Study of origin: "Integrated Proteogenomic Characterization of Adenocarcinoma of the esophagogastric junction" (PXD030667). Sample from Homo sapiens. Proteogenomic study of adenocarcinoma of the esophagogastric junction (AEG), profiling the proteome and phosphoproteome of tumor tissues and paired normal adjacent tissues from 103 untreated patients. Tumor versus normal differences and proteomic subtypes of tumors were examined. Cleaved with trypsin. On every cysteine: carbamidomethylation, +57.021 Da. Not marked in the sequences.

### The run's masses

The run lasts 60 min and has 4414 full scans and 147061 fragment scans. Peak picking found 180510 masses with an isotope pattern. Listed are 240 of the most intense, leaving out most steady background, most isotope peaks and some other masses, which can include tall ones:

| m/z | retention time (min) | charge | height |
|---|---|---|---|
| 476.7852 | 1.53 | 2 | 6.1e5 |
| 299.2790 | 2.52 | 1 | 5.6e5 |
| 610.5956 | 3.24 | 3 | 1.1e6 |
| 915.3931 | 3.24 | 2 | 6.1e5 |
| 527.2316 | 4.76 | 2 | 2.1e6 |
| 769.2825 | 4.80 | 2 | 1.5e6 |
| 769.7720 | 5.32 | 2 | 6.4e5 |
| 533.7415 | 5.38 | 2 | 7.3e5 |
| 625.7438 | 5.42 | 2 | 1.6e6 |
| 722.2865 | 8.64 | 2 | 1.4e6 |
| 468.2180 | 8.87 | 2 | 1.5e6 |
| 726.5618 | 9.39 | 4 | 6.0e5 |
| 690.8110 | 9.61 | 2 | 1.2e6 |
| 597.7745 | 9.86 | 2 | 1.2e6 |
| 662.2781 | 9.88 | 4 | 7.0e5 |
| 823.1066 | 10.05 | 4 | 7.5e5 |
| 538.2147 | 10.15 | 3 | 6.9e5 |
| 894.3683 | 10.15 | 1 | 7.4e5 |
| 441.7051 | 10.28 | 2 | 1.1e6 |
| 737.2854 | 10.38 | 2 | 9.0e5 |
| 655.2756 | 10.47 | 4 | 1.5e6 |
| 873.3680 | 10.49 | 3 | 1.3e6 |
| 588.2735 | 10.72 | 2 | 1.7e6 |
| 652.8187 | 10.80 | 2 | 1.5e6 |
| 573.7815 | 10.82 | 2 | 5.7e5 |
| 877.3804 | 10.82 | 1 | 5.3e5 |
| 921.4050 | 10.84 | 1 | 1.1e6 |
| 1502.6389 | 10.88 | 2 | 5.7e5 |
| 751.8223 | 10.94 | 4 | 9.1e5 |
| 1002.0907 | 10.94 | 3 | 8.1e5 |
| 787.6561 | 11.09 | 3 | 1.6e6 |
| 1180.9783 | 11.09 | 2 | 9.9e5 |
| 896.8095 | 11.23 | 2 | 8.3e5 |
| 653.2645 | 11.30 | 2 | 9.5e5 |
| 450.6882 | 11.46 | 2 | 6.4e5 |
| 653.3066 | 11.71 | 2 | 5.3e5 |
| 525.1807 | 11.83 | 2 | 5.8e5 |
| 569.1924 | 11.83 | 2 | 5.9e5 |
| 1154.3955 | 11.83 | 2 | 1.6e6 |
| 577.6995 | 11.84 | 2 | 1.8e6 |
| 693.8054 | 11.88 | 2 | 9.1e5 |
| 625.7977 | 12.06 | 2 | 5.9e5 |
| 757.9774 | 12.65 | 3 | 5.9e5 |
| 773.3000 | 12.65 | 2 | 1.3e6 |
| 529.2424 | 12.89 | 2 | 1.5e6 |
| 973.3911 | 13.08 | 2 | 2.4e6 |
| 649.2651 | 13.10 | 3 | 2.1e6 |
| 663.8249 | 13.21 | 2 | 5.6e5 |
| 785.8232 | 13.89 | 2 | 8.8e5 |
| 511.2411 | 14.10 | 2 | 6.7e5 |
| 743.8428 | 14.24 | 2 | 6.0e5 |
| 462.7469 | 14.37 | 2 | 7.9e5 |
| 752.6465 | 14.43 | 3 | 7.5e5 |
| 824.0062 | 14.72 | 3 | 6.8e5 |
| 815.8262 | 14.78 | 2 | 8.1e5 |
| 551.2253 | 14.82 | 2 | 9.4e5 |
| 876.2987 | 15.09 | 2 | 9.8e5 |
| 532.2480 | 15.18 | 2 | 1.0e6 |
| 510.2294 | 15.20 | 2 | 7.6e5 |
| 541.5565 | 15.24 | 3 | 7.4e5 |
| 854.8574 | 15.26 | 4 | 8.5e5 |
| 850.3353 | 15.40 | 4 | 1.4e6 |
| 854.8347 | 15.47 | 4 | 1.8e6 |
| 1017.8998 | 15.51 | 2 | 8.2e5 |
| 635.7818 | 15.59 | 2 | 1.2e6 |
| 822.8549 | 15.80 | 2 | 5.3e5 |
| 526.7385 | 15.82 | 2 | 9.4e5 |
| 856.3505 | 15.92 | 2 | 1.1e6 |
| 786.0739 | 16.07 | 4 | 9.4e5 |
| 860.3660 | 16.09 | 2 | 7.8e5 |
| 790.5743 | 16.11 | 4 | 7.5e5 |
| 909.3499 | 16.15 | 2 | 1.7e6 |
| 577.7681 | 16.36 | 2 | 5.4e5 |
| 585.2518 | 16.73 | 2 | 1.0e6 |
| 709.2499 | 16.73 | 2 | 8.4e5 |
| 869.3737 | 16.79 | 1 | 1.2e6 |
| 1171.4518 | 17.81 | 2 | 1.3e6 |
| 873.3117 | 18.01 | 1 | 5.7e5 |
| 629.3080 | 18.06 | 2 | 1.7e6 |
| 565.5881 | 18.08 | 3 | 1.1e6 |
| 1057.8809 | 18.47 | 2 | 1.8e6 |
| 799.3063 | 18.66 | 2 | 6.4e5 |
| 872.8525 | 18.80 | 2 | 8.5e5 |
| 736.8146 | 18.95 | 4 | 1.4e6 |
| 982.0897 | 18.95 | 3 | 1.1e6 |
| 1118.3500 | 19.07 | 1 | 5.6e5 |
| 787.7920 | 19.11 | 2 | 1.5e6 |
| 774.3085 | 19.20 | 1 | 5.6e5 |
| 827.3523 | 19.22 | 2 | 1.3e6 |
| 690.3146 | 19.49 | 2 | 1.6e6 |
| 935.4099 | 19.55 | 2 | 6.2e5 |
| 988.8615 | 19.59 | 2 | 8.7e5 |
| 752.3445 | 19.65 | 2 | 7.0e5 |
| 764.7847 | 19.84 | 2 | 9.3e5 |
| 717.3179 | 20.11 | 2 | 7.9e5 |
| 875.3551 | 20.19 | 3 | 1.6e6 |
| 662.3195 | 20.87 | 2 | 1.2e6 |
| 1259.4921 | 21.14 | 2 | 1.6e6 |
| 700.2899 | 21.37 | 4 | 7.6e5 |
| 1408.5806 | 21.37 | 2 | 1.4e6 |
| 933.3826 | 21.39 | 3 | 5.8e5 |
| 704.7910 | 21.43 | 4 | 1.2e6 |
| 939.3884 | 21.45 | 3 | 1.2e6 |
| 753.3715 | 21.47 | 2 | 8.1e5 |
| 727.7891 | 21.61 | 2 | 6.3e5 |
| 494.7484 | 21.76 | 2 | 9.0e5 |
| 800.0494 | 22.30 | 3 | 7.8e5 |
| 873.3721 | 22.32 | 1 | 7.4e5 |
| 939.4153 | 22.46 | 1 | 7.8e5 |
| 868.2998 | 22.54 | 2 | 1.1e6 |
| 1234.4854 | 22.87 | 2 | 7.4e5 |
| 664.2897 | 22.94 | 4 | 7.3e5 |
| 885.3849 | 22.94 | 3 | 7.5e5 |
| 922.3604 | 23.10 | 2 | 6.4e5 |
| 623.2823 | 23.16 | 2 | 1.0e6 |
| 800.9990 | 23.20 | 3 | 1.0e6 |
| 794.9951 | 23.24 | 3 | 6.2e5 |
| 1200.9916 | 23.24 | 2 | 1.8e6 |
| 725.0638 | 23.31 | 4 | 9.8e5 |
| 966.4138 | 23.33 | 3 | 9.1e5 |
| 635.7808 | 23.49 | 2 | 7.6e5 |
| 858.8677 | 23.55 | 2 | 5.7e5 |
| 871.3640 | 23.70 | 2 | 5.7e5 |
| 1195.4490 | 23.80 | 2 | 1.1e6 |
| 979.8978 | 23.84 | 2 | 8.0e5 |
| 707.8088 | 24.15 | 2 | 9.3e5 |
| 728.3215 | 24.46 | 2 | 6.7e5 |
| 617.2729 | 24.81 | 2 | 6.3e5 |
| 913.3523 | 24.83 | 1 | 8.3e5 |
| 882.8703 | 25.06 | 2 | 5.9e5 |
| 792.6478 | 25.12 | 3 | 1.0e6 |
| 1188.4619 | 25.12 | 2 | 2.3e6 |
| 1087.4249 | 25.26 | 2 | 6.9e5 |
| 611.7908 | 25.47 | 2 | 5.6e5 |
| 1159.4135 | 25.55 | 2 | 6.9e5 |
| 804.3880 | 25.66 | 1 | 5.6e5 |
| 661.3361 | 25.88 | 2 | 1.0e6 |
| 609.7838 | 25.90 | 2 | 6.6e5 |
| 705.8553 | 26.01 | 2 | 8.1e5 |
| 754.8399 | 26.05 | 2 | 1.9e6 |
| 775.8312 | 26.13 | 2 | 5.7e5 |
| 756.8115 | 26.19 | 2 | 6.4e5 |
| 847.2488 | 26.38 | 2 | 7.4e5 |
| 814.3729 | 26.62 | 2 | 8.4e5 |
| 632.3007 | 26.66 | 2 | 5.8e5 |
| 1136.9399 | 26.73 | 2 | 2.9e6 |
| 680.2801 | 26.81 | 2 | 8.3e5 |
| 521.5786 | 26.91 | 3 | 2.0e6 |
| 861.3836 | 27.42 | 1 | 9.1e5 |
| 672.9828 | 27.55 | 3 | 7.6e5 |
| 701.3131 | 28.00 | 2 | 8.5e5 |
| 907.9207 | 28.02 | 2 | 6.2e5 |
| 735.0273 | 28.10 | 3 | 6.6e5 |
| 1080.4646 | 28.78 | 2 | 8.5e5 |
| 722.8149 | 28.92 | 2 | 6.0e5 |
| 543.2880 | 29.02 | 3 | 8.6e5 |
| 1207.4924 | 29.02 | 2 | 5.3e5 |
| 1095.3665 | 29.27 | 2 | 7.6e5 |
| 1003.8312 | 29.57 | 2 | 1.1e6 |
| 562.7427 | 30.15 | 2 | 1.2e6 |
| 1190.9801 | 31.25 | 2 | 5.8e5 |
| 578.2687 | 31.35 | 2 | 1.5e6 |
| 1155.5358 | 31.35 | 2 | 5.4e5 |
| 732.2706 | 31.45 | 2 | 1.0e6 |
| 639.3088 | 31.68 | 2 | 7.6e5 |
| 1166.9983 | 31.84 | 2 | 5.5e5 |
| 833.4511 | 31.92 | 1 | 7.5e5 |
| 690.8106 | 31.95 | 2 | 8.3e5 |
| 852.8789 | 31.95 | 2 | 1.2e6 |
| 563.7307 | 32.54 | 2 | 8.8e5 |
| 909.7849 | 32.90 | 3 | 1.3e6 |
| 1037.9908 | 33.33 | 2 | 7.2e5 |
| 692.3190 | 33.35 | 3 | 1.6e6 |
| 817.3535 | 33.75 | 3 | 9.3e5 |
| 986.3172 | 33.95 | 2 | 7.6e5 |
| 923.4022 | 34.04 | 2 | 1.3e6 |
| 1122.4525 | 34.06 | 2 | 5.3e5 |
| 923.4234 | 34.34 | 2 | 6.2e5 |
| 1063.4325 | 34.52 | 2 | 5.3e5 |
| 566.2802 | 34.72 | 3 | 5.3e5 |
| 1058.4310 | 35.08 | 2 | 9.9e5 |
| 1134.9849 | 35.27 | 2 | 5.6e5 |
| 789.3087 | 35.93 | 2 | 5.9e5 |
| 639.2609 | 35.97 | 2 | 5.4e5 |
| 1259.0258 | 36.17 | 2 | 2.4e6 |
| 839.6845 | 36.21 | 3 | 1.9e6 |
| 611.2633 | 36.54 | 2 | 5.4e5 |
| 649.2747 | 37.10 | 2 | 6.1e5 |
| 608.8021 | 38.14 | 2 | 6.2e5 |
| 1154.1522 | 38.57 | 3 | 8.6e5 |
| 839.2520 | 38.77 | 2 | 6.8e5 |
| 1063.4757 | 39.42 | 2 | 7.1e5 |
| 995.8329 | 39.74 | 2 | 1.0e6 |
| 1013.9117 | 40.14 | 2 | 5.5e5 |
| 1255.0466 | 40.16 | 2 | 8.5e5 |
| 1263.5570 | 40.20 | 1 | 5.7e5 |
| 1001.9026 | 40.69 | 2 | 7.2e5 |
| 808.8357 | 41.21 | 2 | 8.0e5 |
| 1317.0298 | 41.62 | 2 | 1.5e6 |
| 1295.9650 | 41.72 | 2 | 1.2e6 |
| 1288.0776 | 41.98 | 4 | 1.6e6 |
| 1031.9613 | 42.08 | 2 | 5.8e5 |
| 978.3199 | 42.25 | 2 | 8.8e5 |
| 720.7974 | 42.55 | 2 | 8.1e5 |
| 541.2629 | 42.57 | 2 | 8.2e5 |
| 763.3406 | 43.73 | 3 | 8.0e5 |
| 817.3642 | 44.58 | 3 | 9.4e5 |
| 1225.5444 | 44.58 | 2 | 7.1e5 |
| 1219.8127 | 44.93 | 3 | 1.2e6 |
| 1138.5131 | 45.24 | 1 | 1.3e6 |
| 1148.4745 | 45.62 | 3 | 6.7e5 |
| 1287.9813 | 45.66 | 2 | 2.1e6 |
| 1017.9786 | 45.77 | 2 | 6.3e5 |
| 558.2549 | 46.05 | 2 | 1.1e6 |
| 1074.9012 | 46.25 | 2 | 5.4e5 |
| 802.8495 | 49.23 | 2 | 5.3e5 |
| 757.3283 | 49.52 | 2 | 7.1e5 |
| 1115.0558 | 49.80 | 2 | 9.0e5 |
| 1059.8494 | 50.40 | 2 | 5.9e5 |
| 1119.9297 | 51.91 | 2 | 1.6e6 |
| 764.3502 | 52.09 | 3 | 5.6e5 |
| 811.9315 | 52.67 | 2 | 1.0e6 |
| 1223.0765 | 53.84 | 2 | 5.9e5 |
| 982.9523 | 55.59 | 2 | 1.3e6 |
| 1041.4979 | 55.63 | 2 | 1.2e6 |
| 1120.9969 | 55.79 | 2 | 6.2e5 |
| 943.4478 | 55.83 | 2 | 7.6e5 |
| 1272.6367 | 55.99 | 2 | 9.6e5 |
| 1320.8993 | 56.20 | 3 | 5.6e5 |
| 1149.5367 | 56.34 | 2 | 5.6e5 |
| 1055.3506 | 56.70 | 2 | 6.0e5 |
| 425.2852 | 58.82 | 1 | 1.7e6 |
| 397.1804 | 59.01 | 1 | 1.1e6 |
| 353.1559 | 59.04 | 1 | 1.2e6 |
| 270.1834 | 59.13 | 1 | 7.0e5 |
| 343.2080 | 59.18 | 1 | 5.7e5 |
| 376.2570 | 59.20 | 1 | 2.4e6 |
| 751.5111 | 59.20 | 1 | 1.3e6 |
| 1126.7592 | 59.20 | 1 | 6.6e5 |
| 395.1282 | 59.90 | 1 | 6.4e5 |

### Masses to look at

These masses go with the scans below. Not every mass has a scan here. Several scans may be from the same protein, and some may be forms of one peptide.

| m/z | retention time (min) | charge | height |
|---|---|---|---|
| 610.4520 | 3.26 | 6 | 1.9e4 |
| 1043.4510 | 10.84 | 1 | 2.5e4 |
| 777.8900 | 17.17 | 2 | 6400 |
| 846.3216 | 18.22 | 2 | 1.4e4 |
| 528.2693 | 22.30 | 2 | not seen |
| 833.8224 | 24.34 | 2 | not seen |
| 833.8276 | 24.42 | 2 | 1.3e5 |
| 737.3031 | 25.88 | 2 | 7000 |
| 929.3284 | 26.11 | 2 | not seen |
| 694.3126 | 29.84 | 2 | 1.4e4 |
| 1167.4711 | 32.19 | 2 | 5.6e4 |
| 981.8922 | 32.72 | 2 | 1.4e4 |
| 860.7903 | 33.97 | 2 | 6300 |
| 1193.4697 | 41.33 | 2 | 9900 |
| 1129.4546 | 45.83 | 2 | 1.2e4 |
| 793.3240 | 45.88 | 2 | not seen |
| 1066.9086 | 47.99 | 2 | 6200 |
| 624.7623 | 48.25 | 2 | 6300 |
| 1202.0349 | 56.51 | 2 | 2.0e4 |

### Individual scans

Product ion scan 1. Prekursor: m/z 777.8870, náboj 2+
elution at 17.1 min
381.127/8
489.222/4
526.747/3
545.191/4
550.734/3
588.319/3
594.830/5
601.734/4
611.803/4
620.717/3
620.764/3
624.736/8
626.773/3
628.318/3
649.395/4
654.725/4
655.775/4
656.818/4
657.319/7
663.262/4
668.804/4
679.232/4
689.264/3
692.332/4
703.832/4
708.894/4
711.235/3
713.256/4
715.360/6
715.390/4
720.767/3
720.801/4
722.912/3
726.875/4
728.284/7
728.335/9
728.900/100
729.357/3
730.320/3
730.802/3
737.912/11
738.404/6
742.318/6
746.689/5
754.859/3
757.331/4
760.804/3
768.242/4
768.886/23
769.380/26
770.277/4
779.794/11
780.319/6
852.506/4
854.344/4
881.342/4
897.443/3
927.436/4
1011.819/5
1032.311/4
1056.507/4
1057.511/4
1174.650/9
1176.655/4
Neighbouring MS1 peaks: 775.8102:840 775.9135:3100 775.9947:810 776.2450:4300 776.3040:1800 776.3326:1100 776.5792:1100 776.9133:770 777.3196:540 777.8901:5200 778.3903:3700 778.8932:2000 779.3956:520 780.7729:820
Fragment assignments:
1174.650  y11
381.127  b3 +GRS[Phospho]
1056.507  b9
728.900  parent-H3PO4 2+
768.886  parent-H2O 2+
769.380  parent-NH3 2+
1057.511  b9 M+1
Possible sequences:
* GRS[Phospho]PPERPVPGTPK | low

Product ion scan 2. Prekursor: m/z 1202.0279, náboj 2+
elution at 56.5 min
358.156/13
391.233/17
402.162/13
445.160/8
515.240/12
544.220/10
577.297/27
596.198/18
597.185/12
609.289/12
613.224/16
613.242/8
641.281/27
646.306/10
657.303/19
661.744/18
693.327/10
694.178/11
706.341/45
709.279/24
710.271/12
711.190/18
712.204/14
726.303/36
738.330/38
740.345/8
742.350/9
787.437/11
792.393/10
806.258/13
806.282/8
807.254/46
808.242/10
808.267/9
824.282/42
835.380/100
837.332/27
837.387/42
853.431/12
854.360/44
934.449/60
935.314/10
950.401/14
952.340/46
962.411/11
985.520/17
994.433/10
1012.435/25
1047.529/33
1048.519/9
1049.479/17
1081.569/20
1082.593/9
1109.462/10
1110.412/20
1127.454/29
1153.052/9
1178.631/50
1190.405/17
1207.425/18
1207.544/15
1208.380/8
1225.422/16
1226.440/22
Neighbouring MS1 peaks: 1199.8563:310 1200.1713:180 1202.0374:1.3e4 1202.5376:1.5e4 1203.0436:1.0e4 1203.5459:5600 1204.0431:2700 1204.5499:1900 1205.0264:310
Fragment assignments:
1081.569  y10
1178.631  y11 +P
711.190  b6
824.282  b7 +L
952.340  b8 +Q
1110.412  b10 +GT
1225.422  b11 +D
613.224  b6-H3PO4
694.178  b6-NH3
726.303  b7-H3PO4
806.282  b7-H2O
807.254  b7-NH3
854.360  b8-H3PO4
935.314  b8-NH3
1012.435  b10-H3PO4
1127.454  b11-H3PO4
1207.425  b11-H2O
1153.052  parent-H3PO4 2+
391.233  internal PPPV
402.162  internal QGTD
577.297  internal PPPVGE
609.289  internal PPVGEE
641.281  internal PVGEEE
Possible sequences:
* QGS[Phospho]EDNLQGTDPPPVGEEEVLL | fairly high

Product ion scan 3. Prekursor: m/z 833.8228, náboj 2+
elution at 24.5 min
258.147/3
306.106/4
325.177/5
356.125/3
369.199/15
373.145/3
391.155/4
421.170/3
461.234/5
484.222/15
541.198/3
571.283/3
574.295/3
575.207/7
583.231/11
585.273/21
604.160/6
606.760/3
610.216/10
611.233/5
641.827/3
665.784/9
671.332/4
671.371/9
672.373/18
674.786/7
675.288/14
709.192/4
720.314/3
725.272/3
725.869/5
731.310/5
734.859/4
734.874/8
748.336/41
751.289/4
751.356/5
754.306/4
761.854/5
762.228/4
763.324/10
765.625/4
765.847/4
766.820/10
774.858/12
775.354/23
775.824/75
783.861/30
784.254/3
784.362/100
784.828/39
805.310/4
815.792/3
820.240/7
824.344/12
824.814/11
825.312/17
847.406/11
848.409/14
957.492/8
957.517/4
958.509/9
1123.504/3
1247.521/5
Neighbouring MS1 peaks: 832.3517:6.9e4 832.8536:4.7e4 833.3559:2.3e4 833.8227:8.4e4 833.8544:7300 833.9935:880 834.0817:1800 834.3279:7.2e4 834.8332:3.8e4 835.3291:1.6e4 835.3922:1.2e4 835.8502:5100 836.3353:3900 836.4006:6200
Fragment assignments:
369.199  y3 +HGR
484.222  y4 +D
585.273  y5 +T
748.336  y6 +Y
847.406  y7 +V
805.310  y13 2+
604.160  b5
820.240  b7 +SE
731.310  y6-NH3
1247.521  y11-H3PO4
674.786  y12-H3PO4 2+
784.828  parent-H3PO4 2+
824.814  parent-H2O 2+
825.312  parent-NH3 2+
Possible sequences:
* GYTS[Phospho]DSEVYTDHGR | medium
* GYT[Phospho]SDSEVYTDHGR | very low
* GYTSDS[Phospho]EVYTDHGR | very low

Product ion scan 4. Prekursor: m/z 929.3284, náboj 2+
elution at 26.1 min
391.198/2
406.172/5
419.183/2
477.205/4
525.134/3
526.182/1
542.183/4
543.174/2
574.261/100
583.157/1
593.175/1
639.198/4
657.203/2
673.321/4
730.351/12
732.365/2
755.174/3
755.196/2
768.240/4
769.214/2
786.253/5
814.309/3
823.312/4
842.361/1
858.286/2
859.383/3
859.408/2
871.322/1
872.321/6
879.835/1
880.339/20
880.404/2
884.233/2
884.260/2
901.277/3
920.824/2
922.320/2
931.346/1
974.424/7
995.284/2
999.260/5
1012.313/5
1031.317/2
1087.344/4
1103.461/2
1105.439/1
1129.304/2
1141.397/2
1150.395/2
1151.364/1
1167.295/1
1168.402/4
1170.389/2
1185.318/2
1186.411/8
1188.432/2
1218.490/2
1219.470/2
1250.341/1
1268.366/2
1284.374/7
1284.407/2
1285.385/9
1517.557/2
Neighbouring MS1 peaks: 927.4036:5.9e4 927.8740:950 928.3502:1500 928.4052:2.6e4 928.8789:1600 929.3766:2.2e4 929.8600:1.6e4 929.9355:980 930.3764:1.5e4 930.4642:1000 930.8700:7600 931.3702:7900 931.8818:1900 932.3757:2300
Fragment assignments:
406.172  y3 +SYH
477.205  y4 +A
574.261  y5 +P
673.321  y6 +V
730.351  y7 +G
859.383  y8 +E
974.424  y9 +D
1103.461  y10 +E
1218.490  y11 +D
872.321  y15 2+
525.134  b5
755.196  b7 +DD
884.233  b8 +E
999.260  b9 +D
1185.318  b11 +EG
1284.374  b12 +V
1517.557  y14-H3PO4
823.312  y15-H3PO4 2+
542.183  b6-H3PO4
657.203  b7-H3PO4
786.253  b8-H3PO4
901.277  b9-H3PO4
1087.344  b11-H3PO4
1167.295  b11-H2O
1186.411  b12-H3PO4
880.339  parent-H3PO4 2+
920.824  parent-NH3 2+
1285.385  b12 M+1
Possible sequences:
* GGQS[Phospho]DDDEDEGVPASYH | high

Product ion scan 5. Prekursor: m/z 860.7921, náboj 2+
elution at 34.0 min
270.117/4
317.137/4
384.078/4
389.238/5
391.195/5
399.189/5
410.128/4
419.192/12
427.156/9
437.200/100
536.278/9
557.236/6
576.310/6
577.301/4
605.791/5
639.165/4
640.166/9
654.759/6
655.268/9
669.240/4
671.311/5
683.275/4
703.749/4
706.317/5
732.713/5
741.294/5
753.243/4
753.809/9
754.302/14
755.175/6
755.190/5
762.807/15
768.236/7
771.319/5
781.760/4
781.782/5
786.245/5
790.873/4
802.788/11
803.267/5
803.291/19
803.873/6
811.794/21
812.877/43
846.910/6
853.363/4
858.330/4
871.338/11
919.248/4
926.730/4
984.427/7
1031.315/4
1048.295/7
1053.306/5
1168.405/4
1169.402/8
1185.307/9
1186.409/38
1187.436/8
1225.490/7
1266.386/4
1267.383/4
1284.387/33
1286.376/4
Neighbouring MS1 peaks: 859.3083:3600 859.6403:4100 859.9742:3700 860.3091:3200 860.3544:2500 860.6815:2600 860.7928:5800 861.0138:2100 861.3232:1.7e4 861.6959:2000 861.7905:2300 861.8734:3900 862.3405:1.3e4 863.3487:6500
Against scan 4, this peptide measures about 137.07 Da lighter. Shared peaks include scan 4's b7, b11 and b12.
Fragment assignments:
437.200  y4
536.278  y5 +V
640.166  b6
755.190  b7 +D
1185.307  b11
1284.387  b12 +V
419.192  y4-H2O
427.156  b5-H3PO4
786.245  b8-H3PO4
1186.409  b12-H3PO4
1266.386  b12-H2O
1267.383  b12-NH3
811.794  parent-H3PO4 2+
Possible sequences:
* GGQS[Phospho]DDDEDEGVPASY | fairly high

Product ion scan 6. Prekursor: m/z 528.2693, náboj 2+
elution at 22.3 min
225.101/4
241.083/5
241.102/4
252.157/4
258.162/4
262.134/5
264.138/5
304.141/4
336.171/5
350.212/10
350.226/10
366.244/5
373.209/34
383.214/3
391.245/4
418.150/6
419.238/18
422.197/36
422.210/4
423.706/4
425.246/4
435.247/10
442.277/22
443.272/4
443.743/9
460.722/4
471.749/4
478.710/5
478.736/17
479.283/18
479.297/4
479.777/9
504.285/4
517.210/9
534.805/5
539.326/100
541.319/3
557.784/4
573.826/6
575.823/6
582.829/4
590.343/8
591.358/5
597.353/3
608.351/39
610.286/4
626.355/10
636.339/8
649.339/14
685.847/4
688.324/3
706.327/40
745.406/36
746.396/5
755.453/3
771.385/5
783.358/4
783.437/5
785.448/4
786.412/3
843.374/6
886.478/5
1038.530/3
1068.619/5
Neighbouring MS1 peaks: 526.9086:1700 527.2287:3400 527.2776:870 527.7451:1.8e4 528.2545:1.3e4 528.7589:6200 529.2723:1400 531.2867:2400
Fragment assignments:
442.277  y4
539.326  y5 +P
706.327  y6 +S[Phospho]
843.374  y7 +H
422.197  y7 2+
478.736  y8 2+ +L
350.212  b3 +VLH
517.210  b4 +S[Phospho]
425.246  y4-NH3
608.351  y6-H3PO4
688.324  y6-H2O
745.406  y7-H3PO4
373.209  y7-H3PO4 2+
419.238  b4-H3PO4
783.437  b8-H3PO4
479.283  parent-H3PO4 2+
Possible sequences:
* VLHS[Phospho]PPAVR | high

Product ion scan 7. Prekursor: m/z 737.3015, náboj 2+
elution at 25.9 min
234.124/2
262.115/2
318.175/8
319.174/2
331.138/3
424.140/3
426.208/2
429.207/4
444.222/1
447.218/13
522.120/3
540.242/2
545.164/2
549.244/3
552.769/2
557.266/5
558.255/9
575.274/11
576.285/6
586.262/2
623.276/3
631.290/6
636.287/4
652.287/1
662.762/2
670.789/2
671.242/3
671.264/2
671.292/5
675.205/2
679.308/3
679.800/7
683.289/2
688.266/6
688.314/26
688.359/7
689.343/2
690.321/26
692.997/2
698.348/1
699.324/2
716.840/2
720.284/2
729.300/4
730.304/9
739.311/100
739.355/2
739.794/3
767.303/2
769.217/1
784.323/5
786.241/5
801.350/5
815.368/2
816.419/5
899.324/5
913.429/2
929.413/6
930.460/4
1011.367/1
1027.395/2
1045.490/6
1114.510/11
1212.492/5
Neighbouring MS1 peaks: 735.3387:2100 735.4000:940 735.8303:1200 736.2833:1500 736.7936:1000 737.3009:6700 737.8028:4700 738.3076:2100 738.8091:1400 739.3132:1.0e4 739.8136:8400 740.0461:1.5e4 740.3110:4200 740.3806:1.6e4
Fragment assignments:
318.175  y3 +GKN
447.218  y4 +E
575.274  y5 +Q
688.359  y6 +L
816.419  y7 +Q
930.460  y8 +N
1045.490  y9 +D
1212.492  y10 +S[Phospho]
262.115  b2 +NF
786.241  b6
899.324  b7 +L
1027.395  b8 +Q
671.264  b11 2+ +EGK
429.207  y4-H2O
557.266  y5-H2O
558.255  y5-NH3
913.429  y8-NH3
1114.510  y10-H3PO4
631.290  y11-H3PO4 2+
331.138  b3-H3PO4
688.266  b6-H3PO4
769.217  b6-NH3
801.350  b7-H3PO4
929.413  b8-H3PO4
662.762  b11-NH3 2+
234.124  a2
688.314  parent-H3PO4 2+
Possible sequences:
* NFS[Phospho]DNQLQEGKN | high

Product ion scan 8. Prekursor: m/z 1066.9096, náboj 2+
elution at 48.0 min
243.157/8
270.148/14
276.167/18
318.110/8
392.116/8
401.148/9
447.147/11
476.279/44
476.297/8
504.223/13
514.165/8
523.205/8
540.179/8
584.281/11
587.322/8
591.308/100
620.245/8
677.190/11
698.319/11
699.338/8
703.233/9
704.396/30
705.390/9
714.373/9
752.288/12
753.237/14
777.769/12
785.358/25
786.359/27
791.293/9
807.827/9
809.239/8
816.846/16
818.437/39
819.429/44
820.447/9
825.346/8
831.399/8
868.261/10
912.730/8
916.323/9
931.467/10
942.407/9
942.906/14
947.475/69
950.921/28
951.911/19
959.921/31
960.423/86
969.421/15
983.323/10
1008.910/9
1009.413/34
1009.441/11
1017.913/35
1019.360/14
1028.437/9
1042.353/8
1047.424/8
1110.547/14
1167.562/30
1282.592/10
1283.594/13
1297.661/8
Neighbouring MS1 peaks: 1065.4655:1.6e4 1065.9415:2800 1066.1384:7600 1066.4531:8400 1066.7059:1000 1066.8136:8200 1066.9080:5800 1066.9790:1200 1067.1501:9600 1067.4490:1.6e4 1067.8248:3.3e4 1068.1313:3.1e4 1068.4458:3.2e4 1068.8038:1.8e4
Fragment assignments:
276.167  y2 +TR
476.279  y4 +SL
591.308  y5 +D
704.396  y6 +I
818.437  y7 +N
947.475  y8 +E
1110.547  y9 +Y
1167.562  y10 +G
584.281  y10 2+
1282.592  y11 +D
270.148  b3-H2O
753.237  b7-H3PO4
868.261  b8-H3PO4
1017.913  parent-H3PO4 2+
1283.594  y11 M+1
Possible sequences:
* SSLS[Phospho]S[Phospho]NDDGYENIDSLTR | very low
* S[Phospho]SLS[Phospho]SNDDGYENIDSLTR | very low
* S[Phospho]SLSS[Phospho]NDDGYENIDSLTR | very low
* SS[Phospho]LSS[Phospho]NDDGYENIDSLTR | very low

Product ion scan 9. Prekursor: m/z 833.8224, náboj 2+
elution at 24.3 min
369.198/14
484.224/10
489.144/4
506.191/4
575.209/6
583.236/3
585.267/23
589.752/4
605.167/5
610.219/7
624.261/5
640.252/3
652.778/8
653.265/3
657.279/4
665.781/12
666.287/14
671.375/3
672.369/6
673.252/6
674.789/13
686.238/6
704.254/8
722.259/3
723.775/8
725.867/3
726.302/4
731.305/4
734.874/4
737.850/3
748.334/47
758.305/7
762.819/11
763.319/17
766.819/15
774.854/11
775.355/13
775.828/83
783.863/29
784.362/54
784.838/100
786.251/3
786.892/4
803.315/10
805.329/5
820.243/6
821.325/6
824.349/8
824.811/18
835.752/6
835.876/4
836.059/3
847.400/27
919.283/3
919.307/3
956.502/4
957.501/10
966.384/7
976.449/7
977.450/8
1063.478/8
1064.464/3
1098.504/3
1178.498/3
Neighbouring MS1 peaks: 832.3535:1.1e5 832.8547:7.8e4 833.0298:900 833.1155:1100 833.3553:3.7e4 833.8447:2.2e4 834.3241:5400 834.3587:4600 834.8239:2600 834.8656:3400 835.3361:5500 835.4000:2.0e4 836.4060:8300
Fragment assignments:
369.198  y3 +HGR
484.224  y4 +D
585.267  y5 +T
748.334  y6 +Y
847.400  y7 +V
976.449  y8 +E
1063.478  y9 +S
1178.498  y10 +D
589.752  y10 2+
673.252  y11 2+ +S[Phospho]
723.775  y12 2+ +T
489.144  b4
820.243  b7 +DSE
919.307  b8 +V
731.305  y6-NH3
624.261  y11-H3PO4 2+
674.789  y12-H3PO4 2+
506.191  b5-H3PO4
722.259  b7-H3PO4
821.325  b8-H3PO4
784.838  parent-H3PO4 2+
824.811  parent-H2O 2+
977.450  y8 M+1
Possible sequences:
* GYTS[Phospho]DSEVYTDHGR | high

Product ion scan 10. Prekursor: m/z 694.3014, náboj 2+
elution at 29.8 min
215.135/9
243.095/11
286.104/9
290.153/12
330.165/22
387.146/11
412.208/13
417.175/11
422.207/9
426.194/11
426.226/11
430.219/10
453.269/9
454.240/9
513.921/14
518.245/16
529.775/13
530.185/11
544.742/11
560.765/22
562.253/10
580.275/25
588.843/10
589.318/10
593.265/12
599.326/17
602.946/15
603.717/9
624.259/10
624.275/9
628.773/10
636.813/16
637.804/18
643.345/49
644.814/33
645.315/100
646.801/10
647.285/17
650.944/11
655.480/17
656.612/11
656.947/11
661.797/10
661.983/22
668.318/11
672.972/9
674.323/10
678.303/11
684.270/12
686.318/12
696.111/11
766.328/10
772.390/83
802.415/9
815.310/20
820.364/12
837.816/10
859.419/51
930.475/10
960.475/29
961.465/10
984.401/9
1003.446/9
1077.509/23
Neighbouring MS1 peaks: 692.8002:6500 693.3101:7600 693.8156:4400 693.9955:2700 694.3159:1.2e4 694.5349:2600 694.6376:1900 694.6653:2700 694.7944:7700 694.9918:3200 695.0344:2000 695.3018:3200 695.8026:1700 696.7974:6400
Fragment assignments:
643.345  b6
772.390  b7 +E
859.419  b8 +S
430.219  b8 2+
960.475  b9 +T
628.773  b11 2+ +DT[Phospho]
215.135  y2-H3PO4
330.165  y3-H3PO4
518.245  y5-H3PO4
647.285  y6-H3PO4
645.315  parent-H3PO4 2+
Possible sequences:
* RGNTTLESTDT[Phospho]L | high

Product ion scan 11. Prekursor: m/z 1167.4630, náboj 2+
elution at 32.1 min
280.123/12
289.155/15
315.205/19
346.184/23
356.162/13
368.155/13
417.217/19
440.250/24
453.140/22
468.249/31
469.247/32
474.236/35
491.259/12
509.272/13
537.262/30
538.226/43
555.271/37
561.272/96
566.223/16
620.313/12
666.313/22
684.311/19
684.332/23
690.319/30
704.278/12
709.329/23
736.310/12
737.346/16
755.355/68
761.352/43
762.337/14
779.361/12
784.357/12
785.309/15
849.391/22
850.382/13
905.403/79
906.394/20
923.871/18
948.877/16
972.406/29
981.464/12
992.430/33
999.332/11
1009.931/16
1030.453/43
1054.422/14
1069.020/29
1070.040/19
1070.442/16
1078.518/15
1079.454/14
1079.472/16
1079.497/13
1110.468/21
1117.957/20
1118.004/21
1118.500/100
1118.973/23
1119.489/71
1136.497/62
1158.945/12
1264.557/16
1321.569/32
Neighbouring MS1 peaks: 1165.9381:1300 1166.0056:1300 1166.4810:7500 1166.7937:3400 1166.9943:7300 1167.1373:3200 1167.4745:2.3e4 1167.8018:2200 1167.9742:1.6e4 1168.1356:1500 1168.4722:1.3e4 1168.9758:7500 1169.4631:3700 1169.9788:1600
Fragment assignments:
346.184  y4
417.217  y5 +A
474.236  y6 +G
561.272  y7 +S
690.319  y8 +E
761.352  y9 +A
905.403  y11 +GS
992.430  y12 +S
1079.472  y13 +S
1136.497  y14 +G
1264.557  y16 +GA
1321.569  y17 +G
453.140  b4
566.223  b5 +L
468.249  b5-H3PO4
555.271  b6-H3PO4
684.311  b7-H3PO4
755.355  b8-H3PO4
972.406  b10-H3PO4
538.226  a5
1118.500  parent-H3PO4 2+
1158.945  parent-NH3 2+
Possible sequences:
* S[Phospho]LDGLSEACGGAGSSGSAESGAGGGR | fairly high

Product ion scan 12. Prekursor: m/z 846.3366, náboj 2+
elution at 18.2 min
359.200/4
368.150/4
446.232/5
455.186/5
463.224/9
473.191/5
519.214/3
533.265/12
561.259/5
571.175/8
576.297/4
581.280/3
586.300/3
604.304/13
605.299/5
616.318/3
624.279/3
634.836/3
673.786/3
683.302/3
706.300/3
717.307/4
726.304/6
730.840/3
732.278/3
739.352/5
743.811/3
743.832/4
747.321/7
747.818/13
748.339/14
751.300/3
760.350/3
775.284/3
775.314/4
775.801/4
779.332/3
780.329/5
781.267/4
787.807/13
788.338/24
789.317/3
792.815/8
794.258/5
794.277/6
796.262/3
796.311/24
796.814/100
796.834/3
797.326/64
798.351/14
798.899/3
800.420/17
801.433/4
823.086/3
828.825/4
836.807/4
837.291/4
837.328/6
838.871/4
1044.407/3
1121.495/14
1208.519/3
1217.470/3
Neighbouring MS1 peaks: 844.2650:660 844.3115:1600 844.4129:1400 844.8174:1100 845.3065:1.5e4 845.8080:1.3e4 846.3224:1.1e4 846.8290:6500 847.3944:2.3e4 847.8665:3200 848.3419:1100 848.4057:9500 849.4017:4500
Fragment assignments:
359.200  y3 +PSR
446.232  y4 +S
533.265  y5 +S
604.304  y6 +A
800.420  y8 +PV
1121.495  y11 +PGS[Phospho]
561.259  y11 2+
1208.519  y12 +S
775.314  y15 2+ +SS[Phospho]S
571.175  b6
586.300  y6-H2O
726.304  y15-H3PO4 2+
473.191  b6-H3PO4
794.277  b9-H3PO4
837.328  parent-H2O 2+
Possible sequences:
* AASS[Phospho]SSPGS[Phospho]PVASSPSR | very low
* AASSS[Phospho]SPGS[Phospho]PVASSPSR | very low
* AAS[Phospho]SSSPGS[Phospho]PVASSPSR | very low
* AASSSS[Phospho]PGS[Phospho]PVASSPSR | very low

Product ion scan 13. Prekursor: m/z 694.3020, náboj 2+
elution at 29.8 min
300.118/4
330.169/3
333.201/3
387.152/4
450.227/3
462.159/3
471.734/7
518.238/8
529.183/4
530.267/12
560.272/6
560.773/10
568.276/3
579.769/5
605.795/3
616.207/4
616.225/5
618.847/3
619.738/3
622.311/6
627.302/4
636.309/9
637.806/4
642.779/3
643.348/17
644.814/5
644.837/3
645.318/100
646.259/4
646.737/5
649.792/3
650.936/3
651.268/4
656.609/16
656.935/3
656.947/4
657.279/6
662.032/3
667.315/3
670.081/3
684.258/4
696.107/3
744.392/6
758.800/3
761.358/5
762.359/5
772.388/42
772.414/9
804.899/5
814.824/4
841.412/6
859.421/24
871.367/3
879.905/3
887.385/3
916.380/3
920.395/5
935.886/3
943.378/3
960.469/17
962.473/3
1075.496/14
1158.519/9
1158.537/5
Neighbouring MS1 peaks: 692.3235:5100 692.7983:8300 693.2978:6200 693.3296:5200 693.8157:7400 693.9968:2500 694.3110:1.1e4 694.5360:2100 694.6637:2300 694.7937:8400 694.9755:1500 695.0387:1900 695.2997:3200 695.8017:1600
The same precursor as scan 10 and at about the same time. Shared peaks include that scan's b6, b7, b8 and b9.
Fragment assignments:
529.183  y4
616.225  y5 +S
530.267  b5
643.348  b6 +L
772.388  b7 +E
859.421  b8 +S
960.469  b9 +T
1075.496  b10 +D
330.169  y3-H3PO4
518.238  y5-H3PO4
962.473  y9-H3PO4
841.412  b8-H2O
471.734  b9-H2O 2+
1158.537  b11-H3PO4
579.769  b11-H3PO4 2+
744.392  a7
645.318  parent-H3PO4 2+
Possible sequences:
* RGNTTLESTDT[Phospho]L | high

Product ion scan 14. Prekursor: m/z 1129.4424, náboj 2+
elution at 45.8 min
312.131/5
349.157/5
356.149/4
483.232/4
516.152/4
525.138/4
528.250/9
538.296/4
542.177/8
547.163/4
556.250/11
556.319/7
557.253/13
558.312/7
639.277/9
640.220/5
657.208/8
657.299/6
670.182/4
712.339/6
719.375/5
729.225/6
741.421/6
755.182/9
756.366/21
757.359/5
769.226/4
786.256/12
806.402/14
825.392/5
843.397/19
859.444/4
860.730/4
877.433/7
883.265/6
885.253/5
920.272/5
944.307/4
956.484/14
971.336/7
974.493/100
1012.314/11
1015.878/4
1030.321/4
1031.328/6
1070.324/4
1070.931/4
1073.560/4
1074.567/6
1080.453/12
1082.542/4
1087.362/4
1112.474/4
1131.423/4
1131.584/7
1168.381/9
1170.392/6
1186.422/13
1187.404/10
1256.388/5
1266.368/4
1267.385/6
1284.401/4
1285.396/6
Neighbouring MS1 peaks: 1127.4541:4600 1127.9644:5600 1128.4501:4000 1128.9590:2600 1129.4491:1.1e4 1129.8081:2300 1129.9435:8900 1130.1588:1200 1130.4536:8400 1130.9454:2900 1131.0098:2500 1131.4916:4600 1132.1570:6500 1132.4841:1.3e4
Compared with scan 4, the neutral mass is about 400.23 Da heavier. Shared peaks include scan 4's b5, b7 and b12. Moved by the same mass: scan 4's y3 to 806.402 (y7 here), y4 to 877.433 (y8 here), y5 to 974.493 (y9 here), y6 to 1073.560 (y10 here).
Fragment assignments:
556.319  y5
719.375  y6 +Y
806.402  y7 +S
877.433  y8 +A
974.493  y9 +P
1073.560  y10 +V
525.138  b5
755.182  b7 +DD
1284.401  b12
538.296  y5-H2O
859.444  y8-H2O
956.484  y9-H2O
312.131  b4-H3PO4
542.177  b6-H3PO4
657.208  b7-H3PO4
786.256  b8-H3PO4
1030.321  b10-H3PO4
1087.362  b11-H3PO4
1186.422  b12-H3PO4
1266.368  b12-H2O
1267.385  b12-NH3
1256.388  a12
1080.453  parent-H3PO4 2+
556.250  internal PASYH
657.299  internal PASYHT
1285.396  b12 M+1
Possible sequences:
* GGQS[Phospho]DDDEDEGVPASYHTVSL | high

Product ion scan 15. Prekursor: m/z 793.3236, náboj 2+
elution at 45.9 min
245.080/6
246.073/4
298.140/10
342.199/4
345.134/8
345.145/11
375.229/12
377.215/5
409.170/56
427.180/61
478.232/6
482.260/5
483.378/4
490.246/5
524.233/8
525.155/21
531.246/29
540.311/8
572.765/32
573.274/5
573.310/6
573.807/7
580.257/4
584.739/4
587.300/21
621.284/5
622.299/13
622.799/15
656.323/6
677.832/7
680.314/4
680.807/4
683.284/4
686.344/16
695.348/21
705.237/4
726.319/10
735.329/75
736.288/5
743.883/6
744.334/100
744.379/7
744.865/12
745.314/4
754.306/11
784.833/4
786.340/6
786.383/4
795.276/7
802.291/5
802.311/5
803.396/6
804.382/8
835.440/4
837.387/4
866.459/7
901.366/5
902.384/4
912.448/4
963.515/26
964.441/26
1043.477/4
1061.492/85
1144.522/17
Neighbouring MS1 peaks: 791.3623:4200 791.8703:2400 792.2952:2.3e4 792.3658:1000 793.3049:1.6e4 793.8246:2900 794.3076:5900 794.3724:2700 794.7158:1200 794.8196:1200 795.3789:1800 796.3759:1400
Fragment assignments:
375.229  y3 +DLK
490.246  y4 +D
587.300  y5 +P
754.306  y6 +S[Phospho]
964.441  y8 +PL
1061.492  y9 +P
531.246  y9 2+
245.080  b2 +ED
525.155  b4 +VT[Phospho]
656.323  y6-H3PO4
736.288  y6-H2O
866.459  y8-H3PO4
963.515  y9-H3PO4
1043.477  y9-H2O
482.260  y9-H3PO4 2+
1144.522  y10-H3PO4
572.765  y10-H3PO4 2+
622.299  y11-H3PO4 2+
427.180  b4-H3PO4
524.233  b5-H3PO4
621.284  b6-H3PO4
901.366  b8-H3PO4
744.334  parent-H3PO4 2+
622.799  y11-H3PO4 2+ M+1
Possible sequences:
* EDVT[Phospho]PPLS[Phospho]PDDLK | high

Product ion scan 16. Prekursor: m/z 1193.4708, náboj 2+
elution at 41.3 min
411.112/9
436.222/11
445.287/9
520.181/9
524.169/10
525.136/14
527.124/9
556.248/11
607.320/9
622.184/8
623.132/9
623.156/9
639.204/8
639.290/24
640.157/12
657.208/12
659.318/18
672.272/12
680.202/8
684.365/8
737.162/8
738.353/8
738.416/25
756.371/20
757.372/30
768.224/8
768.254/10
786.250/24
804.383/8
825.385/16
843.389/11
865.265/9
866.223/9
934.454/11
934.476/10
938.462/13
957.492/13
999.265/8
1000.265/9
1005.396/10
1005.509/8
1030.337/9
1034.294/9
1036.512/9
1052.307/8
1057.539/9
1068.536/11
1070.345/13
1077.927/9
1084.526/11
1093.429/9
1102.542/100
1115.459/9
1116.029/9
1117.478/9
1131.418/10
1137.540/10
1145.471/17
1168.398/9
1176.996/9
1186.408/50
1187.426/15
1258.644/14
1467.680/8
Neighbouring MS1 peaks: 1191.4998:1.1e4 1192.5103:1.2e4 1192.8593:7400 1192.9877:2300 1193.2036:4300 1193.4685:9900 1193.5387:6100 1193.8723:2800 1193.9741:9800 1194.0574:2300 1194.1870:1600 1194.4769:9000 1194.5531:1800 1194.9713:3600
Against scan 14, this peptide measures about 128.06 Da heavier. Recurring here: scan 14's b5. Shifted by that mass: that scan's y5 to 684.365 (y6 here), y7 to 934.454 (y8 here), y8 to 1005.509 (y9 here), y9 to 1102.542 (y10 here).
Fragment assignments:
684.365  y6
934.454  y8 +SY
1005.509  y9 +A
1102.542  y10 +P
1258.644  y12 +GV
525.136  b5
640.157  b6 +D
999.265  b9 +DED
1084.526  y10-H2O
623.132  b6-NH3
657.208  b7-H3PO4
786.250  b8-H3PO4
866.223  b8-H2O
1030.337  b10-H3PO4
1186.408  b12-H3PO4
556.248  internal PASYH
1000.265  b9 M+1
Possible sequences:
* GGQS[Phospho]DDDEDEGVPASYHTVSLQ | fairly high

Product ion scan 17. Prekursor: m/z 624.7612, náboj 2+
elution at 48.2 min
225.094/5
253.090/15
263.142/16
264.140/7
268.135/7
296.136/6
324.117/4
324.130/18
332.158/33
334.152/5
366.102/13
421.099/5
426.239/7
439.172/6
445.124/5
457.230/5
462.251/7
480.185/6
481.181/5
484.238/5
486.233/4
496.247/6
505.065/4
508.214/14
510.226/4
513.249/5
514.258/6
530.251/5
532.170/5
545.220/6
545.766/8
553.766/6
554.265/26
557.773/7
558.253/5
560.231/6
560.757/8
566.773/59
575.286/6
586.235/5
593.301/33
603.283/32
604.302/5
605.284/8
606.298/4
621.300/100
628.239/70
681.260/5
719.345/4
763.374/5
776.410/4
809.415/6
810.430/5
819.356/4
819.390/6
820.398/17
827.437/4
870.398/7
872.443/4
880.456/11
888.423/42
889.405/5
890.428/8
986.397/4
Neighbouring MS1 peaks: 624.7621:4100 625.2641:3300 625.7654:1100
Fragment assignments:
263.142  y2 +PF
628.239  y5 +PTS[Phospho]
253.090  b2 +DH
324.130  b3 +A
508.214  b5 +PS
621.300  b6 +I
819.390  b8 +PT
986.397  b9 +S[Phospho]
332.158  y3-H3PO4
530.251  y5-H3PO4
827.437  y8-H3PO4
558.253  y10-H2O 2+
603.283  b6-H2O
888.423  b9-H3PO4
225.094  a2
296.136  a3
593.301  a6
Possible sequences:
* DHAPSIPTS[Phospho]PF | high

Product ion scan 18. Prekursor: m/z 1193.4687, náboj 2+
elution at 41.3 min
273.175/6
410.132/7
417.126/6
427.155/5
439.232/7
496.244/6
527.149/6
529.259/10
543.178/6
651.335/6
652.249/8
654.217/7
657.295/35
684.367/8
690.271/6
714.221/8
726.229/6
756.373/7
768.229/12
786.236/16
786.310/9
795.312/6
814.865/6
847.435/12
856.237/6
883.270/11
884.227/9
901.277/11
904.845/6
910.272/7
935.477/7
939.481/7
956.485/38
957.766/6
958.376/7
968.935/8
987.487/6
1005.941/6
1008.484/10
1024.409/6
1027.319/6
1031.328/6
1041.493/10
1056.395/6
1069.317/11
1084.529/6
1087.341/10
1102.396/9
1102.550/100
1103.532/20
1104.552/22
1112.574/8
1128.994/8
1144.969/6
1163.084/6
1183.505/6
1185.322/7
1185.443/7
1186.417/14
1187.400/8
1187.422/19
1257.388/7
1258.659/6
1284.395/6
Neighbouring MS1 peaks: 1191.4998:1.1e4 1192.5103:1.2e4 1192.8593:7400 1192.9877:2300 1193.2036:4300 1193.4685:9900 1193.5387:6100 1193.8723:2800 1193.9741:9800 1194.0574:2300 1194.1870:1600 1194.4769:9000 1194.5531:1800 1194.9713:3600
The same precursor as scan 16 and at about the same time. Recurring here: that scan's y6, y10 and y12.
Fragment assignments:
684.367  y6
847.435  y7 +Y
1102.550  y10 +PAS
1258.659  y12 +GV
884.227  b8
1185.322  b11 +DEG
1284.395  b12 +V
987.487  y9-H2O
1084.529  y10-H2O
427.155  b5-H3PO4
901.277  b9-H3PO4
1087.341  b11-H3PO4
1186.417  b12-H3PO4
856.237  a8
657.295  internal PASYHT
1187.422  b12-H3PO4 M+1
Possible sequences:
* GGQS[Phospho]DDDEDEGVPASYHTVSLQ | fairly high

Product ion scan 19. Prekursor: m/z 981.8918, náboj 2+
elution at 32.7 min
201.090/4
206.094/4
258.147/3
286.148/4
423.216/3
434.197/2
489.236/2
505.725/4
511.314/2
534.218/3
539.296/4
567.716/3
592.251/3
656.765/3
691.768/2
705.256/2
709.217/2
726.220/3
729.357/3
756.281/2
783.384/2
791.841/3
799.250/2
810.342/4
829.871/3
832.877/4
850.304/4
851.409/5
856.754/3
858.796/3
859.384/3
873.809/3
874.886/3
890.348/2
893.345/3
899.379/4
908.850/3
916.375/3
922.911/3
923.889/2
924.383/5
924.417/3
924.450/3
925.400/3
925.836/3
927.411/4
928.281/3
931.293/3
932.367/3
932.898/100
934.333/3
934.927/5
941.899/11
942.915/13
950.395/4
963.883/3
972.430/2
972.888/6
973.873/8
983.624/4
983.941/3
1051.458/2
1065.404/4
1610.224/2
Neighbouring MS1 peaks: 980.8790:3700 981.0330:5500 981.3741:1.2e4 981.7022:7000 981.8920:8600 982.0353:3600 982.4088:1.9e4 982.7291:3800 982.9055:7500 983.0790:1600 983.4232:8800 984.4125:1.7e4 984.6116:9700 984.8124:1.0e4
Fragment assignments:
423.216  y3 +FEK
899.379  y7
286.148  b2 +RE
539.296  b5 +GPV
705.256  b13 2+
908.850  b16 2+ +MFE
258.147  y2-H2O
851.409  b9-H3PO4
932.367  b9-NH3
567.716  b11-NH3 2+
932.898  parent-H3PO4 2+
972.888  parent-H2O 2+
Possible sequences:
* REGPVGGES[Phospho]DSEEMFEK | fairly high

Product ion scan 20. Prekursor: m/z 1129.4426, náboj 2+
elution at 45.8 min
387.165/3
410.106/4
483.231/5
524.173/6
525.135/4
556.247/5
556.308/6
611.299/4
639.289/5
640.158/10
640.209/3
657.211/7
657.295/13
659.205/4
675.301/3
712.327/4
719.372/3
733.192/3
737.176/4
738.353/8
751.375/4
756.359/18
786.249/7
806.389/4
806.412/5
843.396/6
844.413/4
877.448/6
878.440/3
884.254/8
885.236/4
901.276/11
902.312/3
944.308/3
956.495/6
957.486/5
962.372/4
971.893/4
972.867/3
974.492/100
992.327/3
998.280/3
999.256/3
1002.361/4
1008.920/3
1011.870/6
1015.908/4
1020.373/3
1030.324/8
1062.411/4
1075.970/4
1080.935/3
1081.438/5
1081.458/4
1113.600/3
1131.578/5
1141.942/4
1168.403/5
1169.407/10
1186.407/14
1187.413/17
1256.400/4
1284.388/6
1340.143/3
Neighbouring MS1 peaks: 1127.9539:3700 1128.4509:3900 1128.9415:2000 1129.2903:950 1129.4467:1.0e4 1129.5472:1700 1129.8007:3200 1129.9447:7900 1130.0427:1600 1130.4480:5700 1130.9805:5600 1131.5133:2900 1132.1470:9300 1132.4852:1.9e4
The same precursor as scan 14 and at about the same time. Recurring here: that scan's b5, b12, y5, y6, y8 and y9.
Fragment assignments:
556.308  y5
719.372  y6 +Y
877.448  y8 +AS
974.492  y9 +P
410.106  b4
525.135  b5 +D
640.158  b6 +D
999.256  b9 +DED
1284.388  b12 +EGV
1020.373  b19 2+
657.211  b7-H3PO4
737.176  b7-H2O
786.249  b8-H3PO4
901.276  b9-H3PO4
1030.324  b10-H3PO4
1186.407  b12-H3PO4
1011.870  b19-NH3 2+
1256.400  a12
556.247  internal PASYH
657.295  internal PASYHT
1187.413  b12-H3PO4 M+1
Possible sequences:
* GGQS[Phospho]DDDEDEGVPASYHTVSL | high

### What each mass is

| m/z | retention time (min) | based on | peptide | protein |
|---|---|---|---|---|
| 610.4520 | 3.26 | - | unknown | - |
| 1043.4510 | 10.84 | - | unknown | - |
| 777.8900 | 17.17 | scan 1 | GRS[Phospho]PPERPVPGTPK (uncertain) | MTCL1, if the peptide is right |
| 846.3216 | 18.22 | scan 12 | AASS[Phospho]SSPGS[Phospho]PVASSPSR (site uncertain) | GBF1 |
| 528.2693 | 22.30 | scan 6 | VLHS[Phospho]PPAVR | MTCL1 |
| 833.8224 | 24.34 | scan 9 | GYTS[Phospho]DSEVYTDHGR | GBF1 |
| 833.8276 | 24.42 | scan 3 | GYTS[Phospho]DSEVYTDHGR (site uncertain) | GBF1 |
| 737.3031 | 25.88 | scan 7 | NFS[Phospho]DNQLQEGKN | TAGLN2 |
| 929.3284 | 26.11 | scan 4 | GGQS[Phospho]DDDEDEGVPASYH | GBF1 |
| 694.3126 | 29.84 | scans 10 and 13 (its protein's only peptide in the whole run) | RGNTTLESTDT[Phospho]L | P2RY14 (rests on one peptide) |
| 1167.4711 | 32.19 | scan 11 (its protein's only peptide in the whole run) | S[Phospho]LDGLSEACGGAGSSGSAESGAGGGR | BORCS6 (rests on one peptide) |
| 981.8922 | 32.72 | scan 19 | REGPVGGES[Phospho]DSEEMFEK | MTCL1 |
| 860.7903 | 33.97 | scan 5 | GGQS[Phospho]DDDEDEGVPASY | GBF1 |
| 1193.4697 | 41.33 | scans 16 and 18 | GGQS[Phospho]DDDEDEGVPASYHTVSLQ | GBF1 |
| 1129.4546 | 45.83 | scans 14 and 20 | GGQS[Phospho]DDDEDEGVPASYHTVSL | GBF1 |
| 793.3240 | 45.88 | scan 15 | EDVT[Phospho]PPLS[Phospho]PDDLK | MTCL1 |
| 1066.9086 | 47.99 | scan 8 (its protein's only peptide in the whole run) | SSLS[Phospho]S[Phospho]NDDGYENIDSLTR (only a guess) | GCSAML, if the peptide is right (rests on one peptide) |
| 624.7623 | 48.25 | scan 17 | DHAPSIPTS[Phospho]PF | MTCL1 |
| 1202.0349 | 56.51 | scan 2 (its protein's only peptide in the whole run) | QGS[Phospho]EDNLQGTDPPPVGEEEVLL | CAMKK2 (rests on one peptide) |

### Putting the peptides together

- Scans 3, 4, 5, 9, 12, 14, 16, 18 and 20: 6 peptides of Golgi-specific brefeldin A-resistance guanine nucleotide exchange factor 1 (GBF1, Q92538). These scans cover residues 1316-1329, 1473-1494 and 1777-1793 of its 1860 residues.
- Scans 6, 15, 17 and 19: 4 peptides of Microtubule cross-linking factor 1 (MTCL1, Q9Y4B5). These scans cover residues 614-624, 768-784, 1414-1426 and 1511-1519 of its 1905 residues. Scan 1 may belong here too.